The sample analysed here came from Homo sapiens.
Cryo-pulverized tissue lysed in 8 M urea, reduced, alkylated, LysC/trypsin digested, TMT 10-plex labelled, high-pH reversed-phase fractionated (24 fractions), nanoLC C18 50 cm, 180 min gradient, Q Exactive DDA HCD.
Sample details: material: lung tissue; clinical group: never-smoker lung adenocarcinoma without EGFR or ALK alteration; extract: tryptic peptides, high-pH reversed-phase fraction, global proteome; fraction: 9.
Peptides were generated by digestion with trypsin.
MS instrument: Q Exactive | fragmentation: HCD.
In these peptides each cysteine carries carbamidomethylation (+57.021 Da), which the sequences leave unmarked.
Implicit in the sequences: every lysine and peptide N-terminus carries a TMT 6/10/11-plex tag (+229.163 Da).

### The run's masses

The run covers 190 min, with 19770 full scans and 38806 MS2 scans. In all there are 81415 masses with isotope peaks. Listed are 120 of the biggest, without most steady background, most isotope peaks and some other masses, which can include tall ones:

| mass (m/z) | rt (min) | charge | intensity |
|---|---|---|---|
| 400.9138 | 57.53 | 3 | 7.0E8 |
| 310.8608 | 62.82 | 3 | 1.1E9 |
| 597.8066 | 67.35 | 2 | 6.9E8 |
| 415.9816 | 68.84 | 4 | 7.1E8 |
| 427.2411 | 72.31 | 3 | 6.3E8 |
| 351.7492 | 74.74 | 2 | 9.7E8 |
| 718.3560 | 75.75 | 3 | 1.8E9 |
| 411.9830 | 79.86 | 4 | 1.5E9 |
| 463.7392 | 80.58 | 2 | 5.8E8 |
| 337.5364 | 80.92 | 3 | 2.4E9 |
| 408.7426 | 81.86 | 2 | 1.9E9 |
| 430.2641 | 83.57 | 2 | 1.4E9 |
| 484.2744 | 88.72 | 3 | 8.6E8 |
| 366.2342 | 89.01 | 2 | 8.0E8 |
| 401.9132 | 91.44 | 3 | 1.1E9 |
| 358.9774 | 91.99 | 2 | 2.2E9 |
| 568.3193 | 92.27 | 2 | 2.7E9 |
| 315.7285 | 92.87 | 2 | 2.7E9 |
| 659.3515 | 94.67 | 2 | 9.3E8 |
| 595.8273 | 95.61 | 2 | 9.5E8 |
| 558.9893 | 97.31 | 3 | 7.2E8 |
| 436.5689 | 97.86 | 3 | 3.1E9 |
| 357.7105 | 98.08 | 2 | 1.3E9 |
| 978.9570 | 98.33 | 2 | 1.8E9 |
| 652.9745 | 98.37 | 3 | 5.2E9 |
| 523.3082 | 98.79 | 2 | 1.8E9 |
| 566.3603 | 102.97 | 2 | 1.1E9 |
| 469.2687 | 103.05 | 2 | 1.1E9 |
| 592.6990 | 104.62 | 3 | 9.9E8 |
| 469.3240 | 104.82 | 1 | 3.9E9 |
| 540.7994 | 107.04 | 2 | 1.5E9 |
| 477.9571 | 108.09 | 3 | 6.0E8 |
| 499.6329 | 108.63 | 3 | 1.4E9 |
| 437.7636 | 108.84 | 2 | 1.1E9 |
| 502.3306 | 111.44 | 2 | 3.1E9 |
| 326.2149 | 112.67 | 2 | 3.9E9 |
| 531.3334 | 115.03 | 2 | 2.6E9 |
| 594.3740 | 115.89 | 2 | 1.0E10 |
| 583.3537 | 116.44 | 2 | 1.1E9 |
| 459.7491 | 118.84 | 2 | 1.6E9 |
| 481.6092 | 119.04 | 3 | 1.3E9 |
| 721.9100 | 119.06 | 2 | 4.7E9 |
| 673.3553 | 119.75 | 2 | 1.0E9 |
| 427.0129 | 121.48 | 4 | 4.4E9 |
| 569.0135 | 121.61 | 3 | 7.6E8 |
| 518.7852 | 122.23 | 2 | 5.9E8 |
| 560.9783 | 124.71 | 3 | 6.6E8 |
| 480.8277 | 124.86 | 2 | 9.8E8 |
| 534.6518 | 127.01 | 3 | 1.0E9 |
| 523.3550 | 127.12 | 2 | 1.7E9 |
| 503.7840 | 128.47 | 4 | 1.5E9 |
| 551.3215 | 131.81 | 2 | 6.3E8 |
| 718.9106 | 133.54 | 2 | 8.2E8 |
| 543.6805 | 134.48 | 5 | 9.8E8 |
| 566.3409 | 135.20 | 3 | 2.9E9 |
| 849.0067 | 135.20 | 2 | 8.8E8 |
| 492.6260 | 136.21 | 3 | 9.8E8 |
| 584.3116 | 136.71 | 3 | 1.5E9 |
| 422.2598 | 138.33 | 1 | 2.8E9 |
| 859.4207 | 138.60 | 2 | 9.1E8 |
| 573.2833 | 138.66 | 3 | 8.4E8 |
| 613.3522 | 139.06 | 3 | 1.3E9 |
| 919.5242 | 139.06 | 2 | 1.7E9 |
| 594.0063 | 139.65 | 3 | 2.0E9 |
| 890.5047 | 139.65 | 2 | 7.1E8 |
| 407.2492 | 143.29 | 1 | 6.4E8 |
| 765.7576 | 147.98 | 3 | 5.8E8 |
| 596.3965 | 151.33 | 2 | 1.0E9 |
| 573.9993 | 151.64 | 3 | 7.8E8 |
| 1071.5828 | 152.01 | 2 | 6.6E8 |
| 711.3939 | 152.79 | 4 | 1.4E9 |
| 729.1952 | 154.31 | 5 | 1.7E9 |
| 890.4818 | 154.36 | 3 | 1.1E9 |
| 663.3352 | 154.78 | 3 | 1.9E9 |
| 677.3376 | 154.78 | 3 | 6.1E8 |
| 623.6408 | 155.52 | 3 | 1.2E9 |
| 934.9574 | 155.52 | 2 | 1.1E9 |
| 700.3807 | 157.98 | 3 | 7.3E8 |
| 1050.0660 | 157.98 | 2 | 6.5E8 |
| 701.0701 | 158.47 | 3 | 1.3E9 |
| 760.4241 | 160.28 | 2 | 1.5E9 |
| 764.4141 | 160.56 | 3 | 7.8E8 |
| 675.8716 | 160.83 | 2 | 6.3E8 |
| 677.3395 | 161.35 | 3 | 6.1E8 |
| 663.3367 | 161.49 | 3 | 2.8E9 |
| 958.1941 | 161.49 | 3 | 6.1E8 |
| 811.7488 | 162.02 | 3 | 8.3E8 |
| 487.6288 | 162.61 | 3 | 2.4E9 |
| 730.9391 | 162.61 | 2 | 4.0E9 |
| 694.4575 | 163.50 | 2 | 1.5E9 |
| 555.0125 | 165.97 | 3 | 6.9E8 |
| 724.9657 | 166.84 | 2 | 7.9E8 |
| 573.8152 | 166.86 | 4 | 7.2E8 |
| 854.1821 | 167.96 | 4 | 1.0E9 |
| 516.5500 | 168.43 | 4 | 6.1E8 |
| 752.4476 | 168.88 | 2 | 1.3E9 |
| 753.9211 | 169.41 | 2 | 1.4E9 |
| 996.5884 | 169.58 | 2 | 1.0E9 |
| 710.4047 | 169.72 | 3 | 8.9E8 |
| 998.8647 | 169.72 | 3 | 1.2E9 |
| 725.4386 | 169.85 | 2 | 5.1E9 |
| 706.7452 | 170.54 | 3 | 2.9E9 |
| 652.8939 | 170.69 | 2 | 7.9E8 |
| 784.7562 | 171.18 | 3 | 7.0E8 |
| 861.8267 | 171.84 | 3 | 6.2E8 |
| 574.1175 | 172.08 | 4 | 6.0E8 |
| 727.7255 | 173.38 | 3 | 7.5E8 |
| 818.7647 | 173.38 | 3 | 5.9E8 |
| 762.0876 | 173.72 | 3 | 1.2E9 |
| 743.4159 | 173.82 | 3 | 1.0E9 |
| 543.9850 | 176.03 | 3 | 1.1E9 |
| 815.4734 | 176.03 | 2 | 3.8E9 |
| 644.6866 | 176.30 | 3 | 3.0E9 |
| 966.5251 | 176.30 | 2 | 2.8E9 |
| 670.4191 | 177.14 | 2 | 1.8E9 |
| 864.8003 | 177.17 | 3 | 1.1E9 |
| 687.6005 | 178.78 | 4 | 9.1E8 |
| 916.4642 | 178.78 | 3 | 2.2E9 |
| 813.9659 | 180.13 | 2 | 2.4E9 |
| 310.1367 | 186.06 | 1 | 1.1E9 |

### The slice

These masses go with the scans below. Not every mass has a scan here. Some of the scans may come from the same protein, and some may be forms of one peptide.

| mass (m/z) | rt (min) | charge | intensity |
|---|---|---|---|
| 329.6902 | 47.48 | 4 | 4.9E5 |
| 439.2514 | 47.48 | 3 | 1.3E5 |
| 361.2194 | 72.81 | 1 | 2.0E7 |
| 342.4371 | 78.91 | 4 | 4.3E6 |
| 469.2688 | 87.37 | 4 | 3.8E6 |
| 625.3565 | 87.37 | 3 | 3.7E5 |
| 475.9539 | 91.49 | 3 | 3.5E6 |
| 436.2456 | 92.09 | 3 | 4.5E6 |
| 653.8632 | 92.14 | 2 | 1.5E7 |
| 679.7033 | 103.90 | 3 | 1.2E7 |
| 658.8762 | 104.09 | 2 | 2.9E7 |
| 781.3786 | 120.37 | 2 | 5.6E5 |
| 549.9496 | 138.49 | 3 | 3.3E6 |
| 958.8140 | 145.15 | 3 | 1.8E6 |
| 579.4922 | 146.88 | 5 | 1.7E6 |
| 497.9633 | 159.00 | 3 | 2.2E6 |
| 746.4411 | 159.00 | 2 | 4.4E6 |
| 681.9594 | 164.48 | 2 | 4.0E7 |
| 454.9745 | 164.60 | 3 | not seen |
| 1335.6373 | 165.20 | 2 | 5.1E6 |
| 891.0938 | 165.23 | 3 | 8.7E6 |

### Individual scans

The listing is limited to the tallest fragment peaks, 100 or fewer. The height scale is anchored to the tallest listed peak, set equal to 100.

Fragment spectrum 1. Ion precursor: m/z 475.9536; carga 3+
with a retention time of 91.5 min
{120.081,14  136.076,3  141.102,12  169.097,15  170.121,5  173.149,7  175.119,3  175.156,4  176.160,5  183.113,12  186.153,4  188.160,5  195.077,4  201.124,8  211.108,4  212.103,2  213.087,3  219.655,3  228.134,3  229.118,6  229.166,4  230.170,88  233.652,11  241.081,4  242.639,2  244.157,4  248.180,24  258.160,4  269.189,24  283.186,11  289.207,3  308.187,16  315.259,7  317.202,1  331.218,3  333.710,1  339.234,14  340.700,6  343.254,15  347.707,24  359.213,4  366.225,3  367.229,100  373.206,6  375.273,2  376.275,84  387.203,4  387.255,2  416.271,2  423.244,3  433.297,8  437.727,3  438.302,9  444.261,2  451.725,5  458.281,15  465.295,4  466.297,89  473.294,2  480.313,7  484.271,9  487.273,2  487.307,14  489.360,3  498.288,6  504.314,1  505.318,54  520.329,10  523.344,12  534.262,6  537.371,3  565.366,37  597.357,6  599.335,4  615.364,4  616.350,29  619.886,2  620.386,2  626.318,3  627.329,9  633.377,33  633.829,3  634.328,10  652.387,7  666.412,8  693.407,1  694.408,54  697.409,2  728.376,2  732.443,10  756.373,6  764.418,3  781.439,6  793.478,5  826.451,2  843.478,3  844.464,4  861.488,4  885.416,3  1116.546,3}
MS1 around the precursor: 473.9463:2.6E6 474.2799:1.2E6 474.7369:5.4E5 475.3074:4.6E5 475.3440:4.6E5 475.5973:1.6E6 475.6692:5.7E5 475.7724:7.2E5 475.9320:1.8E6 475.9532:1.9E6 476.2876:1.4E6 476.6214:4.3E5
Suggested sequence: HVVEVQEK, probability 99%
Explained peaks: VE-CO internal 201.124, VE-H2O internal 211.108, VQ internal 228.134, VE internal 229.118, cleaved tag 230.170, b2++ 233.652, y2-H2O++ 244.157, b3++ 283.186, y3-H2O++ 308.187, a1 339.234, b4++ 347.707, b1 367.229, y1 376.275, a2 438.302, b2 466.297, y2-H2O 487.307, y2 505.318, a3 537.371, b3 565.366, y3-H2O 615.364, y3-NH3 616.350, y3 633.377, a4 666.412, b4 694.408, y4 732.443, b5 793.478, y5-H2O 843.478, y5-NH3 844.464, y5 861.488

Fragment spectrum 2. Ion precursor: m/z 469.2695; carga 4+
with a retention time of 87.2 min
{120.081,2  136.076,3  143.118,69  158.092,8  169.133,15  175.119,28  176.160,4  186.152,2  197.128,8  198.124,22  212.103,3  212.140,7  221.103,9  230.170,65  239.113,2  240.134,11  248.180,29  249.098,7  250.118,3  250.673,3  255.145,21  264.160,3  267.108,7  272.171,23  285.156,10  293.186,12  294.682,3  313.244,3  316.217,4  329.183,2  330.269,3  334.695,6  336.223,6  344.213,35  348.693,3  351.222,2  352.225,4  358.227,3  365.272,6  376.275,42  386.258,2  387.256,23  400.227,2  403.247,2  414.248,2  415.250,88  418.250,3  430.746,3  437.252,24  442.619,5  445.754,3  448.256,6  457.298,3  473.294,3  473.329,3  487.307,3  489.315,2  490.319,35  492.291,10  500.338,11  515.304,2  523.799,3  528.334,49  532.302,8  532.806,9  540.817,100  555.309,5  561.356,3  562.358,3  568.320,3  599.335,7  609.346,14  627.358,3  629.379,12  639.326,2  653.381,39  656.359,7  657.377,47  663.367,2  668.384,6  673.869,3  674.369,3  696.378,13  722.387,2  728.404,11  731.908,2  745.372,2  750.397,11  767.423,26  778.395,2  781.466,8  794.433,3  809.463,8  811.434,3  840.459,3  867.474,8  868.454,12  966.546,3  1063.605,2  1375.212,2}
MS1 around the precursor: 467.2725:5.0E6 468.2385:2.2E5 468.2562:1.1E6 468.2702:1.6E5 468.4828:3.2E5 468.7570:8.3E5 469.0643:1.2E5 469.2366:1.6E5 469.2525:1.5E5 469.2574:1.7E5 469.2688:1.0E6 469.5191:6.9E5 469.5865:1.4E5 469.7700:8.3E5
Suggested sequence: NAIEHPVRTNQIPR, probability 99%
Explained peaks: y1-NH3 158.092, PV-CO internal 169.133, y1 175.119, PV internal 197.128, cleaved tag 230.170, EH-CO internal 239.113, EH-H2O internal 249.098, y2-NH3 255.145, EH internal 267.108, y2 272.171, a1 316.217, b1 344.213, a2 387.256, b2 415.250, y8++ 492.291, a3 500.338, b3 528.334, y9-NH3++ 532.302, y9-NH3++ isotope 532.806, y9++ 540.817, PVRTN internal 568.320, y10++ 609.346, y5 627.358, a4 629.379, b4 657.377, y11++ 673.869, y11++ isotope 674.369, PVRTNQ internal 696.378, y6 728.404, b5 794.433, y7-NH3 867.474, y8-NH3 966.546, y9-NH3 1063.605

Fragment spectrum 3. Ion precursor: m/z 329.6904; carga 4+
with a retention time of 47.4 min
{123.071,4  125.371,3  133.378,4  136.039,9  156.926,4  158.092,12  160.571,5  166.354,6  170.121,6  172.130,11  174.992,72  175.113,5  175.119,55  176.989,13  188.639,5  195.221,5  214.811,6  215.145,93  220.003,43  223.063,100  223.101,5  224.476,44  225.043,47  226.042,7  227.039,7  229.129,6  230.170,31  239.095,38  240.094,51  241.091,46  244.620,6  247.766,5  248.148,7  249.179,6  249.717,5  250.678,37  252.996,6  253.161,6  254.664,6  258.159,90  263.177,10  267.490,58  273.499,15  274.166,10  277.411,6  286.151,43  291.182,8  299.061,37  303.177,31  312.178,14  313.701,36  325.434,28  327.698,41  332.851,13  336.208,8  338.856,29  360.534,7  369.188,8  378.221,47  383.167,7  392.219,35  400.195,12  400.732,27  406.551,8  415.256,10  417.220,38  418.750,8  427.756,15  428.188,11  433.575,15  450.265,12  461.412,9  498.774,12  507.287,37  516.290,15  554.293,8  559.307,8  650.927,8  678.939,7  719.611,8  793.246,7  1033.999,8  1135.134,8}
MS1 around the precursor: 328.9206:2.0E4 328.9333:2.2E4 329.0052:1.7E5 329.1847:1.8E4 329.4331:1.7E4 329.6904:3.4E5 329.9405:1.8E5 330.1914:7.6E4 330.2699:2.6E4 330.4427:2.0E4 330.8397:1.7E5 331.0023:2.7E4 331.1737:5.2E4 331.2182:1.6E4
Suggested sequence: RREEVNQR, probability 95%
Explained peaks: y1-NH3 158.092, y1 175.119, b3+++ 224.476, cleaved tag 230.170, b2-NH3++ 263.177, b4+++ 267.490, y2-NH3 286.151, y2 303.177, parent-NH3++++ 325.434, b3-NH3++ 327.698, b3++ 336.208, b4-NH3++ 392.219, y3-NH3 400.195, b4++ 400.732, y3 417.220, b5++ 450.265, b6-NH3++ 498.774, b6++ 507.287, y4 516.290

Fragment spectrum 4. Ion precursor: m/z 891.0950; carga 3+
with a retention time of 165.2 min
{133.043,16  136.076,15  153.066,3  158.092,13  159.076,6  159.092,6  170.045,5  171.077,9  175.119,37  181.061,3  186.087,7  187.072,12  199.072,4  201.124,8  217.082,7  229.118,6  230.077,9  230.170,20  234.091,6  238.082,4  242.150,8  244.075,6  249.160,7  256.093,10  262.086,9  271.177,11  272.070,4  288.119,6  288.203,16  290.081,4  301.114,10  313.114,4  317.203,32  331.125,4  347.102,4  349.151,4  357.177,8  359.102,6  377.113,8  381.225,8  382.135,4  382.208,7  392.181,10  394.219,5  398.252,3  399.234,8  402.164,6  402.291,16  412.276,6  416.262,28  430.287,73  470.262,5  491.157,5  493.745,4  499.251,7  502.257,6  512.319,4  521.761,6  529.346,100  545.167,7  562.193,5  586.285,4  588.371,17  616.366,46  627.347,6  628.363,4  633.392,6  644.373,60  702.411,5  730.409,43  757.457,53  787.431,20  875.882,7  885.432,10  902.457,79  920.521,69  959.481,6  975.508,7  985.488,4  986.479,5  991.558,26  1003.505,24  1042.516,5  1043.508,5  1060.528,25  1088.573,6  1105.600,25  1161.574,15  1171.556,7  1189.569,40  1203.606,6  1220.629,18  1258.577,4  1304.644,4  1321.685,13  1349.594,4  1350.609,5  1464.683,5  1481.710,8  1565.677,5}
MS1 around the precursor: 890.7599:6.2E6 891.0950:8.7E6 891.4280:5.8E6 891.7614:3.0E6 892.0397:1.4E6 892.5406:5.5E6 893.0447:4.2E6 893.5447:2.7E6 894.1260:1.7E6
Suggested sequence: SLWNGDTGECTDNAYIDIQLR with an M+1 precursor, probability 99%
Explained peaks: imm. C(cam) 133.043, imm. Y 136.076, y1-NH3 158.092, TG internal 159.076, imm. W 159.092, y1 175.119, NA internal 186.087, GE internal 187.072, DT-H2O internal 199.072, ID-CO internal 201.124, DT internal 217.082, ID internal 229.118, DN internal 230.077, cleaved tag 230.170, CT-CO internal 234.091, IQ internal 242.150, CT-H2O internal 244.075, CT internal 262.086, y2-NH3 271.177, EC-H2O internal 272.070, TGE internal 288.119, y2 288.203, EC internal 290.081, DNA internal 301.114, TDN-H2O internal 313.114, b1 317.203, TDN internal 331.125, GEC internal 347.102, NAY internal 349.151, DIQ internal 357.177, CTD-H2O internal 359.102, CTD internal 377.113, YID internal 392.181, y3-H2O 398.252, y3-NH3 399.234, TDNA internal 402.164, a2 402.291, b2-H2O 412.276, y3 416.262, b2 430.287, IDIQ internal 470.262, CTDN internal 491.157, y4-NH3 512.319, y4 529.346, a3 588.371, b3 616.366, y5-NH3 627.347, y5 644.373, a4 702.411, b4 730.409, y6 757.457, b5 787.431, b6-NH3 885.432, b6 902.457, y7 920.521, a7 975.508, b7-H2O 985.488, b7-NH3 986.479, y8 991.558, b7 1003.505, b8-H2O 1042.516, b8-NH3 1043.508, b8 1060.528, y9-NH3 1088.573, y9 1105.600, a9 1161.574, b9-H2O 1171.556, b9 1189.569, y10-NH3 1203.606, y10 1220.629, y11-NH3 1304.644, y11 1321.685, b10 1349.594, b10 isotope 1350.609, y12-NH3 1464.683, y12 1481.710, b12 1565.677

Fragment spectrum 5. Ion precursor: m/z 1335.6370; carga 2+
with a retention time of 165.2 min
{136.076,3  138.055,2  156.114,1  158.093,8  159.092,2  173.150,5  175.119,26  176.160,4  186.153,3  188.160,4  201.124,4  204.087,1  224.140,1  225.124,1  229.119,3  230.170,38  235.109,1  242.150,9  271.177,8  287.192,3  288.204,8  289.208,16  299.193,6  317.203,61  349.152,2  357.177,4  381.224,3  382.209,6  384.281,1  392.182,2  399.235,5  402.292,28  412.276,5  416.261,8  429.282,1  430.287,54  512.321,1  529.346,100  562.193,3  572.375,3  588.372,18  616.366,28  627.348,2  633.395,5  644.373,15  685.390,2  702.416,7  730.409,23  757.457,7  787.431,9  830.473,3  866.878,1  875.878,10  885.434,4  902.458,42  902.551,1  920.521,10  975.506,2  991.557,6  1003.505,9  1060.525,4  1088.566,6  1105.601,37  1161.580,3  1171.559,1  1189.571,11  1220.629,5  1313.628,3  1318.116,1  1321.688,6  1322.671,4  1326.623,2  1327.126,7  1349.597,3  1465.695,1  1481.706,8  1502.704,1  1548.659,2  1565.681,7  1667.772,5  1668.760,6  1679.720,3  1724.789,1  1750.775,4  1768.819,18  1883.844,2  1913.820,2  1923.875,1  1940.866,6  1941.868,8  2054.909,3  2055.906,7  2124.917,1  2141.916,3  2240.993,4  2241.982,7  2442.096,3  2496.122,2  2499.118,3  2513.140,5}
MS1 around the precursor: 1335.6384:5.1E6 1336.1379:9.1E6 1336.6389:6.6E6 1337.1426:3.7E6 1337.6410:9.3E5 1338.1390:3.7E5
Suggested sequence: SLWNGDTGECTDNAYIDIQLR, probability 99%
Explained peaks: imm. Y 136.076, y1-NH3 158.093, imm. W 159.092, y1 175.119, ID-CO internal 201.124, ID internal 229.119, cleaved tag 230.170, AY internal 235.109, IQ internal 242.150, y2-NH3 271.177, y2 288.204, a1 289.208, b1 317.203, NAY internal 349.152, DIQ internal 357.177, YID internal 392.182, y3-NH3 399.235, a2 402.292, b2-H2O 412.276, y3 416.261, b2 430.287, y4-NH3 512.321, y4 529.346, a3 588.372, b3 616.366, y5-NH3 627.348, y5 644.373, a4 702.416, b4 730.409, y6 757.457, b5 787.431, b6-NH3 885.434, b6 902.458, y7 920.521, a7 975.506, y8 991.557, b7 1003.505, b8 1060.525, y9-NH3 1088.566, y9 1105.601, a9 1161.580, b9-H2O 1171.559, b9 1189.571, y10 1220.629, y11 1321.688, parent-H2O++ 1326.623, parent-NH3++ 1327.126, b10 1349.597, y12 1481.706, b12-NH3 1548.659, b12 1565.681, y14 1667.772, b13 1679.720, y15 1768.819, y16 1883.844, b15 1913.820, y17 1940.866, y17 isotope 1941.868, y18 2054.909, y18 isotope 2055.906, b17-NH3 2124.917, b17 2141.916, y19 2240.993, y19 isotope 2241.982

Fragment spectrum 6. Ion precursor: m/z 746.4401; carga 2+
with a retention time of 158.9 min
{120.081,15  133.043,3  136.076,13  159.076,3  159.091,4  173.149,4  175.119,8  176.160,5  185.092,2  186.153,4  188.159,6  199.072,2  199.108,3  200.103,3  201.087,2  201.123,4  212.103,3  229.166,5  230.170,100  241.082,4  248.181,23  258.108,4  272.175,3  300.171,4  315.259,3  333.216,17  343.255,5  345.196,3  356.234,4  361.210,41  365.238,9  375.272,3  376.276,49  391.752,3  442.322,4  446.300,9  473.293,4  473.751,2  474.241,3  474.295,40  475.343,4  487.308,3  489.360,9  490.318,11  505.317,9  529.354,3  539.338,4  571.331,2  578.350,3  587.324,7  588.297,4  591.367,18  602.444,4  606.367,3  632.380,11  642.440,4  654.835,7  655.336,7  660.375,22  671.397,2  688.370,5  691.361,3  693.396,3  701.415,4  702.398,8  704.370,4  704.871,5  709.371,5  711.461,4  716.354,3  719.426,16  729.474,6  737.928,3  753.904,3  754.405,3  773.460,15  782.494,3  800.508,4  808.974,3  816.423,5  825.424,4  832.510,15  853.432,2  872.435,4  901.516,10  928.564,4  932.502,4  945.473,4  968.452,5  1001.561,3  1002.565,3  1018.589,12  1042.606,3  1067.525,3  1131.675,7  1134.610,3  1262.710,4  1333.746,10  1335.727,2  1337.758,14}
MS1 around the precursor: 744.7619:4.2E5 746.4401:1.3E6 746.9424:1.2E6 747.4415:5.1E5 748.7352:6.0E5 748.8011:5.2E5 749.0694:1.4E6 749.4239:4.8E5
Suggested sequence: MLWLQTNK, probability 99%
Explained peaks: imm. W 159.091, cleaved tag 230.170, LW-CO internal 272.175, LW internal 300.171, a1 333.216, b1 361.210, y1 376.276, a2 446.300, y2-NH3 473.293, b2 474.295, y2 490.318, y3 591.367, a3 632.380, b3 660.375, y4-H2O 701.415, y4-NH3 702.398, y4 719.426, parent-NH3++ 737.928, b4 773.460, y5 832.510, b5 901.516, y6-NH3 1001.561, b6 1002.565, y6 1018.589, y7 1131.675

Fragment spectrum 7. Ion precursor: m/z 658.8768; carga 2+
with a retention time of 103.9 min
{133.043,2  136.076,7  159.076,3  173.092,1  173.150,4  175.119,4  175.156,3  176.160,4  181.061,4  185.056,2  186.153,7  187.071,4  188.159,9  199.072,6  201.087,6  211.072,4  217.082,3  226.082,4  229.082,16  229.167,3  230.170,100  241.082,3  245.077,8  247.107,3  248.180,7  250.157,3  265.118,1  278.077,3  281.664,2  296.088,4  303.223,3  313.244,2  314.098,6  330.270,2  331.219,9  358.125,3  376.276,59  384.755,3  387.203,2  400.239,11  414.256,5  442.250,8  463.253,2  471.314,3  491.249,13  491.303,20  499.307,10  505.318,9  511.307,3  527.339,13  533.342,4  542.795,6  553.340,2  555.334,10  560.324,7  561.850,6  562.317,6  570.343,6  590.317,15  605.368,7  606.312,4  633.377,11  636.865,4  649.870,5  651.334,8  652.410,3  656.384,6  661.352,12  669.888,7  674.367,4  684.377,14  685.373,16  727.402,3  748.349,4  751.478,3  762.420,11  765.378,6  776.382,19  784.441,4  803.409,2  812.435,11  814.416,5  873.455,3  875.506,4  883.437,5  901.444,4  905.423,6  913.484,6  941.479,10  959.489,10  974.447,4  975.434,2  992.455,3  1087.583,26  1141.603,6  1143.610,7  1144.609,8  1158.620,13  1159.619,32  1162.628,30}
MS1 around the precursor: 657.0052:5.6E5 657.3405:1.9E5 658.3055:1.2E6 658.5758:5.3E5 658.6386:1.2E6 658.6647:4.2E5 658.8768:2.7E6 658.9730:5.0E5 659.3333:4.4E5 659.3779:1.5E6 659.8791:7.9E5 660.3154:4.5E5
Suggested sequence: no reliable match

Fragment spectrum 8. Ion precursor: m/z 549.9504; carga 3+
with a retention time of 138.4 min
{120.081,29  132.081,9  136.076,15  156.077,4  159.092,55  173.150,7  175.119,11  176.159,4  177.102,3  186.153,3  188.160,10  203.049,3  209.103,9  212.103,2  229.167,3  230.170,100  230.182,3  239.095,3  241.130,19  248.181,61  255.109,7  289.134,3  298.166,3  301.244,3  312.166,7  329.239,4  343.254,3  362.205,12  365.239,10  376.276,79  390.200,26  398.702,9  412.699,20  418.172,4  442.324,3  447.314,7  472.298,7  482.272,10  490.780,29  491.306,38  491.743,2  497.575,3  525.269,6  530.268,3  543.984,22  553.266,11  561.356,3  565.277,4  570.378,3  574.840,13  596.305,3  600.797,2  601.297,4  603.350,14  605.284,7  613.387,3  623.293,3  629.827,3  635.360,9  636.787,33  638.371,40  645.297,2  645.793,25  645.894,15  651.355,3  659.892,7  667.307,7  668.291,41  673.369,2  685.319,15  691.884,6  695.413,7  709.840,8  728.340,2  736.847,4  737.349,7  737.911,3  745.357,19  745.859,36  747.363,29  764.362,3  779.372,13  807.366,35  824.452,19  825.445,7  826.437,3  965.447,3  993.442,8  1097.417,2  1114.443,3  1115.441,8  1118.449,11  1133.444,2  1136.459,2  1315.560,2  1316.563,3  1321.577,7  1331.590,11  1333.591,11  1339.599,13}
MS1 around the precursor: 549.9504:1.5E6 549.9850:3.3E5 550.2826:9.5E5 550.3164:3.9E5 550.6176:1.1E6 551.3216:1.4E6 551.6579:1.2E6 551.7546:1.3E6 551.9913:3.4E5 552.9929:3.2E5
Suggested sequence: CYDRWFDK, probability 99%
Explained peaks: imm. F 120.081, imm. Y 136.076, imm. W 159.092, cleaved tag 230.170, a1 362.205, y1 376.276, b1 390.200, b4++ 412.699, y5++ 490.780, y2 491.306, a2 525.269, b2 553.266, DRWF internal 605.284, y7++ 629.827, b7++ 636.787, y3 638.371, b3 668.291, b4-NH3 807.366, y4 824.452, b5-NH3 993.442

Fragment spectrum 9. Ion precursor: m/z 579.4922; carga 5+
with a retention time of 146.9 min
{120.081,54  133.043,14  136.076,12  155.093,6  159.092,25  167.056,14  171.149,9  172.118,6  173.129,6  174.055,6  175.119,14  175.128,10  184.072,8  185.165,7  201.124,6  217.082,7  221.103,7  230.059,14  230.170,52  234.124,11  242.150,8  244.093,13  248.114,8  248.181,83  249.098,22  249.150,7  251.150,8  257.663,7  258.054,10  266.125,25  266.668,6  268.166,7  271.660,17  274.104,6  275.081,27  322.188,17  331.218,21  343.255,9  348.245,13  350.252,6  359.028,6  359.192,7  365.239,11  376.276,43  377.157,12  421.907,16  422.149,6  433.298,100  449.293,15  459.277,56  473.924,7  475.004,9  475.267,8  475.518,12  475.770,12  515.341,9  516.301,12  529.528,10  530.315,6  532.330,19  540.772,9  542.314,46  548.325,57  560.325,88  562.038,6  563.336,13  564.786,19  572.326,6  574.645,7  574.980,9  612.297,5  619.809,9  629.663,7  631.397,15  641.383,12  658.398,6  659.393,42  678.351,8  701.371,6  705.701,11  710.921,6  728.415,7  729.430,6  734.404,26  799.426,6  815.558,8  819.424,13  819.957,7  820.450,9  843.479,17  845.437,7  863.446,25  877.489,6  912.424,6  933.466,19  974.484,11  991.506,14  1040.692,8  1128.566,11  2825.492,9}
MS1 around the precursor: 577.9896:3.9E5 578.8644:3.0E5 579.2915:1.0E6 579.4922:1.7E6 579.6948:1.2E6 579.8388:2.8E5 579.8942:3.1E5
Suggested sequence: TQTVCNFTDGALVQHQEWDGK with an M+1 precursor, probability 99%
Explained peaks: imm. F 120.081, imm. C(cam) 133.043, imm. W 159.092, TV-CO internal 173.129, TV internal 201.124, TD internal 217.082, cleaved tag 230.170, GAL internal 242.150, DGA internal 244.093, QH internal 266.125, TDG internal 274.104, CN internal 275.081, b1 331.218, y4-NH3++ 359.192, y1 376.276, CNF internal 422.149, y2 433.298, b2 459.277, y3-H2O 530.315, a3 532.330, b3-H2O 542.314, y3 548.325, b3 560.325, y7++ 564.786, y8-H2O++ 619.809, a4 631.397, b4-H2O 641.383, b4 659.393, y9++ 678.351, y4 734.404, b5 819.424, y5-H2O 845.437, y5 863.446, b6 933.466, y6-NH3 974.484, y6 991.506, y7 1128.566

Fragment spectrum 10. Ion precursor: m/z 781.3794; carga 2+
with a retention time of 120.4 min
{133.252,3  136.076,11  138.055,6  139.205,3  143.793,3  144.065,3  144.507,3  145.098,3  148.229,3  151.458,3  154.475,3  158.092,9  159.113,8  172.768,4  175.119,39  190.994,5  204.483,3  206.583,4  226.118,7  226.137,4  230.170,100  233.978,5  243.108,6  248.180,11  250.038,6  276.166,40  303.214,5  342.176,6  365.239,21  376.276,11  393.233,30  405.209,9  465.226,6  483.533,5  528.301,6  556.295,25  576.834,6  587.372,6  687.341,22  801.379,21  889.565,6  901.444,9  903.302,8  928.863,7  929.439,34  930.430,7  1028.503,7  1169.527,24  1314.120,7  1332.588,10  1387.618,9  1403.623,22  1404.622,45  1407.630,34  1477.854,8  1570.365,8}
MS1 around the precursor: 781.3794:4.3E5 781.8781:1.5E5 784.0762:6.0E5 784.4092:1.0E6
Suggested sequence: YYMNQVEETR, probability 99%
Explained peaks: imm. Y 136.076, y1-NH3 158.092, y1 175.119, cleaved tag 230.170, NQ internal 243.108, y2 276.166, NQV internal 342.176, a1 365.239, b1 393.233, y3 405.209, a2 528.301, b2 556.295, b3 687.341, b4 801.379, a5 901.444, b5 929.439, b6 1028.503, y9 1169.527

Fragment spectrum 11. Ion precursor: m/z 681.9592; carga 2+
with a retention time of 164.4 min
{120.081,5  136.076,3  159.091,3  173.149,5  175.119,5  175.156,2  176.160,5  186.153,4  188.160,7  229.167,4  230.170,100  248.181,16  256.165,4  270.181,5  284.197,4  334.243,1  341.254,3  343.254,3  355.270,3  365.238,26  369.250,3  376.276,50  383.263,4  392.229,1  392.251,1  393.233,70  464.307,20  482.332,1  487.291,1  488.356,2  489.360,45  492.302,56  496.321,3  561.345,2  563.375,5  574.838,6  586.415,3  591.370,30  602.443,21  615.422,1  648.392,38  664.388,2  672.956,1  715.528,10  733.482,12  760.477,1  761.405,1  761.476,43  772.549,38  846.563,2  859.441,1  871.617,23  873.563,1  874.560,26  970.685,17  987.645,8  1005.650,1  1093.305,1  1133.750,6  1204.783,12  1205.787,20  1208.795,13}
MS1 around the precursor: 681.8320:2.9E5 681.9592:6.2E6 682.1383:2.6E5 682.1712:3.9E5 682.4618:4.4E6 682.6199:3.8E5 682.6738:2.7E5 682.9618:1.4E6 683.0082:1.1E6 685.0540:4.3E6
Suggested sequence: YVVGLIIK, probability 99%
Explained peaks: imm. Y 136.076, cleaved tag 230.170, VVG internal 256.165, VGL internal 270.181, GLI internal 284.197, a1 365.238, VVGL internal 369.250, y1 376.276, VGLI internal 383.263, b1 393.233, a2 464.307, y2 489.360, b2 492.302, a3 563.375, b3 591.370, y3 602.443, b4 648.392, parent-H2O++ 672.956, y4 715.528, a5 733.482, b5 761.476, y5 772.549, a6 846.563, y6 871.617, b6 874.560, y7 970.685, b7 987.645

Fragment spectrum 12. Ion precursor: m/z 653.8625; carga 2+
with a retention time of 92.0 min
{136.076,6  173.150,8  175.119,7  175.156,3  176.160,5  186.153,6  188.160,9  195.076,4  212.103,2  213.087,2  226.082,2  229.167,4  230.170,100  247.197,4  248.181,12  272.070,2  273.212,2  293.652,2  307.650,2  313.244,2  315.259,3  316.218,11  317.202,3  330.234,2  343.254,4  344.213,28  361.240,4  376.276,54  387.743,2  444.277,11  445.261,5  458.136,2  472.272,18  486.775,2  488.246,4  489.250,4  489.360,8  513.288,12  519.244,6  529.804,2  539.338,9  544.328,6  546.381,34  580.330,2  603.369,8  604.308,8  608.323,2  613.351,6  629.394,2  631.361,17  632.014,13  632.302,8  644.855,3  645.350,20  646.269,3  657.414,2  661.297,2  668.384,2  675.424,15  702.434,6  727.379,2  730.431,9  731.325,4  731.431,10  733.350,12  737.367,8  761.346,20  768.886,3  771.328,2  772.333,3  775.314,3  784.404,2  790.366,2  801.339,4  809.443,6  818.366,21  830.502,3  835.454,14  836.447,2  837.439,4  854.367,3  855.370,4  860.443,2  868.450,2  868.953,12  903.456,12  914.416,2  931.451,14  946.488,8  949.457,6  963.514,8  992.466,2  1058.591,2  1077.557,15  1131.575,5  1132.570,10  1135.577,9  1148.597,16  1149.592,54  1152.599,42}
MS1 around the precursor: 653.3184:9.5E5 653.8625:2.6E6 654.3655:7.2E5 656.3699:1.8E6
Suggested sequence: NQCEGIK, probability 99%
Explained peaks: cleaved tag 230.170, a1 316.218, b1 344.213, y1 376.276, a2 444.277, b2 472.272, y2 489.360, y3 546.381, a3 604.308, b3 632.302, parent-H2O++ 644.855, parent-NH3++ 645.350, y4-H2O 657.414, y4 675.424, a4 733.350, b4 761.346, a5 790.366, b5-NH3 801.339, b5 818.366, y5 835.454, a6 903.456, b6-NH3 914.416, b6 931.451, y6-NH3 946.488, y6 963.514

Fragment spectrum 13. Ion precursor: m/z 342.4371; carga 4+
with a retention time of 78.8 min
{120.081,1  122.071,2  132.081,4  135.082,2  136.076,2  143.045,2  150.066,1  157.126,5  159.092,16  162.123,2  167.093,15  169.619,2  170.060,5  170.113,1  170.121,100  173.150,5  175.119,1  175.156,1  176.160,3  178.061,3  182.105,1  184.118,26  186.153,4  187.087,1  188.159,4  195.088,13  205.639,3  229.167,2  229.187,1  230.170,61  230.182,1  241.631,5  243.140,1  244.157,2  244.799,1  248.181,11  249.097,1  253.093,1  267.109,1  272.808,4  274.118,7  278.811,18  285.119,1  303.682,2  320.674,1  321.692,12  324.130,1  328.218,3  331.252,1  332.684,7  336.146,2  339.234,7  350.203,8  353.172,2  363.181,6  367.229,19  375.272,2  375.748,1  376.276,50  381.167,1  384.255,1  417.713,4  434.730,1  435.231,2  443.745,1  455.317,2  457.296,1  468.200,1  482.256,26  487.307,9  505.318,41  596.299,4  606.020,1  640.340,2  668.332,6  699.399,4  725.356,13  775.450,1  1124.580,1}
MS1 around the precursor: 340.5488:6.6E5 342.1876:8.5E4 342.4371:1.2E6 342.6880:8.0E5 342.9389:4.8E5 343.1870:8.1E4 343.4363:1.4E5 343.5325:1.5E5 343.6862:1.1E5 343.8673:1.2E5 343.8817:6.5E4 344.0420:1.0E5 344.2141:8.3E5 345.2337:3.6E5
Suggested sequence: HDWGHEK, probability 99%
Explained peaks: imm. W 159.092, GH-CO internal 167.093, b1++ 184.118, GH internal 195.088, cleaved tag 230.170, b2++ 241.631, y2-H2O++ 244.157, HE-H2O internal 249.097, HE internal 267.109, y3++ 321.692, GHE internal 324.130, a1 339.234, y4++ 350.203, b4++ 363.181, b1 367.229, y1 376.276, WGH internal 381.167, y5-NH3++ 434.730, b2 482.256, y2-H2O 487.307, y2 505.318, a3 640.340, b3 668.332, y4 699.399, b4 725.356

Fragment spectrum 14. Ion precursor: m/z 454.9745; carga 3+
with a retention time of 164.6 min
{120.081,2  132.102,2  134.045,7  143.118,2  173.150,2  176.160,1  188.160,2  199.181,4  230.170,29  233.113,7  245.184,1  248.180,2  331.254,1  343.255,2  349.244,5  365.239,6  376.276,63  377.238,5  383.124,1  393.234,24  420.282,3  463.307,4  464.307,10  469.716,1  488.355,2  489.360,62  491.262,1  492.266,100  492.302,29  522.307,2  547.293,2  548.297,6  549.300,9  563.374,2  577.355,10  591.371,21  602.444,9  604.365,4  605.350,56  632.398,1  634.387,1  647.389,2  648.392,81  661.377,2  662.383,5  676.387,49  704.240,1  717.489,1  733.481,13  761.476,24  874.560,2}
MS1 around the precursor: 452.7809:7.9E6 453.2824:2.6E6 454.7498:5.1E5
The same neutral mass as scan 11, at another charge and at about the same time. The peaks in common include that scan's b2, b3, b4, b5, b6, y1, y2 and y3.
Suggested sequence: YVVGLIIK, probability 99%
Explained peaks: cleaved tag 230.170, y2++ 245.184, a1 365.239, y1 376.276, b1 393.234, a2 464.307, y2 489.360, b2 492.302, a3 563.374, b3 591.371, y3 602.444, b4 648.392, a5 733.481, b5 761.476, b6 874.560

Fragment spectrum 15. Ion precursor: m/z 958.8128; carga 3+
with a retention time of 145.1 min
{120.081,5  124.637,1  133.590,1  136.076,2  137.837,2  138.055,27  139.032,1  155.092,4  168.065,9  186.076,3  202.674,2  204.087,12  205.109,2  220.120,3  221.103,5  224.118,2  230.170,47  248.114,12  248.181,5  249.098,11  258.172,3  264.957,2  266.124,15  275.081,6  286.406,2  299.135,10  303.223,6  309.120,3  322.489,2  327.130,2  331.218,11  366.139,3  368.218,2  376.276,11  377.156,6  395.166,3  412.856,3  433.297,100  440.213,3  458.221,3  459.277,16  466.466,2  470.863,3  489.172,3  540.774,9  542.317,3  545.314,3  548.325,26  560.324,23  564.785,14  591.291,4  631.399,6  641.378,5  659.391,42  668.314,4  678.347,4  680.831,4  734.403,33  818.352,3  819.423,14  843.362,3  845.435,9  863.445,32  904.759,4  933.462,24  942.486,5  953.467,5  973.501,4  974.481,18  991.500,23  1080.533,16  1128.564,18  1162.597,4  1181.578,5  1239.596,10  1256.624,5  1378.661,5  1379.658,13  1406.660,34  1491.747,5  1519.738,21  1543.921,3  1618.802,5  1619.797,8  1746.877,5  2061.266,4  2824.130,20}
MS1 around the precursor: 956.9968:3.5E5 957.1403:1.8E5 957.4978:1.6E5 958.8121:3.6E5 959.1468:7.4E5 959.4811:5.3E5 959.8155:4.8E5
Suggested sequence: TQTVCNFTD(-18.01)GALVQHQEWDGK, probability 85%
Explained peaks: imm. F 120.081, cleaved tag 230.170, QH internal 266.124, CN internal 275.081, a1 303.223, TD(-18.01)GA internal 327.130, b1 331.218, y1 376.276, HQE-H2O internal 377.156, HQE internal 395.166, y2 433.297, b2 459.277, b3-H2O 542.317, y3 548.325, b3 560.324, y7++ 564.785, a4 631.399, b4-H2O 641.378, b4 659.391, y9++ 678.347, y4 734.403, b5 819.423, y5-H2O 845.435, y5 863.445, b6 933.462, y6-H2O 973.501, y6-NH3 974.481, y6 991.500, b7 1080.533, y7 1128.564, b8 1181.578, y8-NH3 1239.596, y8 1256.624, a11 1378.661, b11 1406.660, a12 1491.747, b12 1519.738, b13 1618.802, b13 isotope 1619.797, b14 1746.877

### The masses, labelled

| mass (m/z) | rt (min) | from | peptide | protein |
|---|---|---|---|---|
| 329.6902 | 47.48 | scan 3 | RREEVNQR | NRBP1 |
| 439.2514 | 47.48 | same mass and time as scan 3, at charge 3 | RREEVNQR | NRBP1 |
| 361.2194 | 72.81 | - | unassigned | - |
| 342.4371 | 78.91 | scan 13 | HDWGHEK | KNG1 |
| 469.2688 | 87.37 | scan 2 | NAIEHPVRTNQIPR | TM9SF2 |
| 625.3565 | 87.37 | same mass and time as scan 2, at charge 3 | NAIEHPVRTNQIPR | TM9SF2 |
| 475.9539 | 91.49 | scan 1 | HVVEVQEK | CAPZB |
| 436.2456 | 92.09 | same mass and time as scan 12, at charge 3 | NQCEGIK | XPO1 |
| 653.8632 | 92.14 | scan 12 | NQCEGIK | XPO1 |
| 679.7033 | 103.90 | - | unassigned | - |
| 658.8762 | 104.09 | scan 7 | unassigned | - |
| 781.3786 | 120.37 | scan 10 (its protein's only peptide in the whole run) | YYMNQVEETR | THOP1 (rests on one peptide) |
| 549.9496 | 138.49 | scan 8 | CYDRWFDK | CPT1A |
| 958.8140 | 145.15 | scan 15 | TQTVCNFTD(-18.01)GALVQHQEWDGK | FABP5 (or a close relative) |
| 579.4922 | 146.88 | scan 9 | TQTVCNFTDGALVQHQEWDGK with an M+1 precursor | FABP5 (or a close relative) |
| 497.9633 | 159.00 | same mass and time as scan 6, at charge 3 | MLWLQTNK | CAPZB |
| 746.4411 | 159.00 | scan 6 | MLWLQTNK | CAPZB |
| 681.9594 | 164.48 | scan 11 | YVVGLIIK | XPO1 |
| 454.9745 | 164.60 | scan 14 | YVVGLIIK | XPO1 |
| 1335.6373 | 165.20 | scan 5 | SLWNGDTGECTDNAYIDIQLR | KNG1 |
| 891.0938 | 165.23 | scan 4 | SLWNGDTGECTDNAYIDIQLR with an M+1 precursor | KNG1 |

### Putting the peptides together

- Scans 1 and 6: 2 peptides of F-actin-capping protein subunit beta (CAPZB, P47756). These scans cover residues 152-159 and 174-181 of its 272 residues.
- Scans 4, 5 and 13: 2 peptides of Kininogen-1 (KNG1, P01042). These scans cover residues 220-240 and 429-435 of its 644 residues.
- Scans 11, 12 and 14: 2 peptides of Exportin-1 (XPO1, O14980). These scans cover residues 97-103 and 105-112 of its 1071 residues.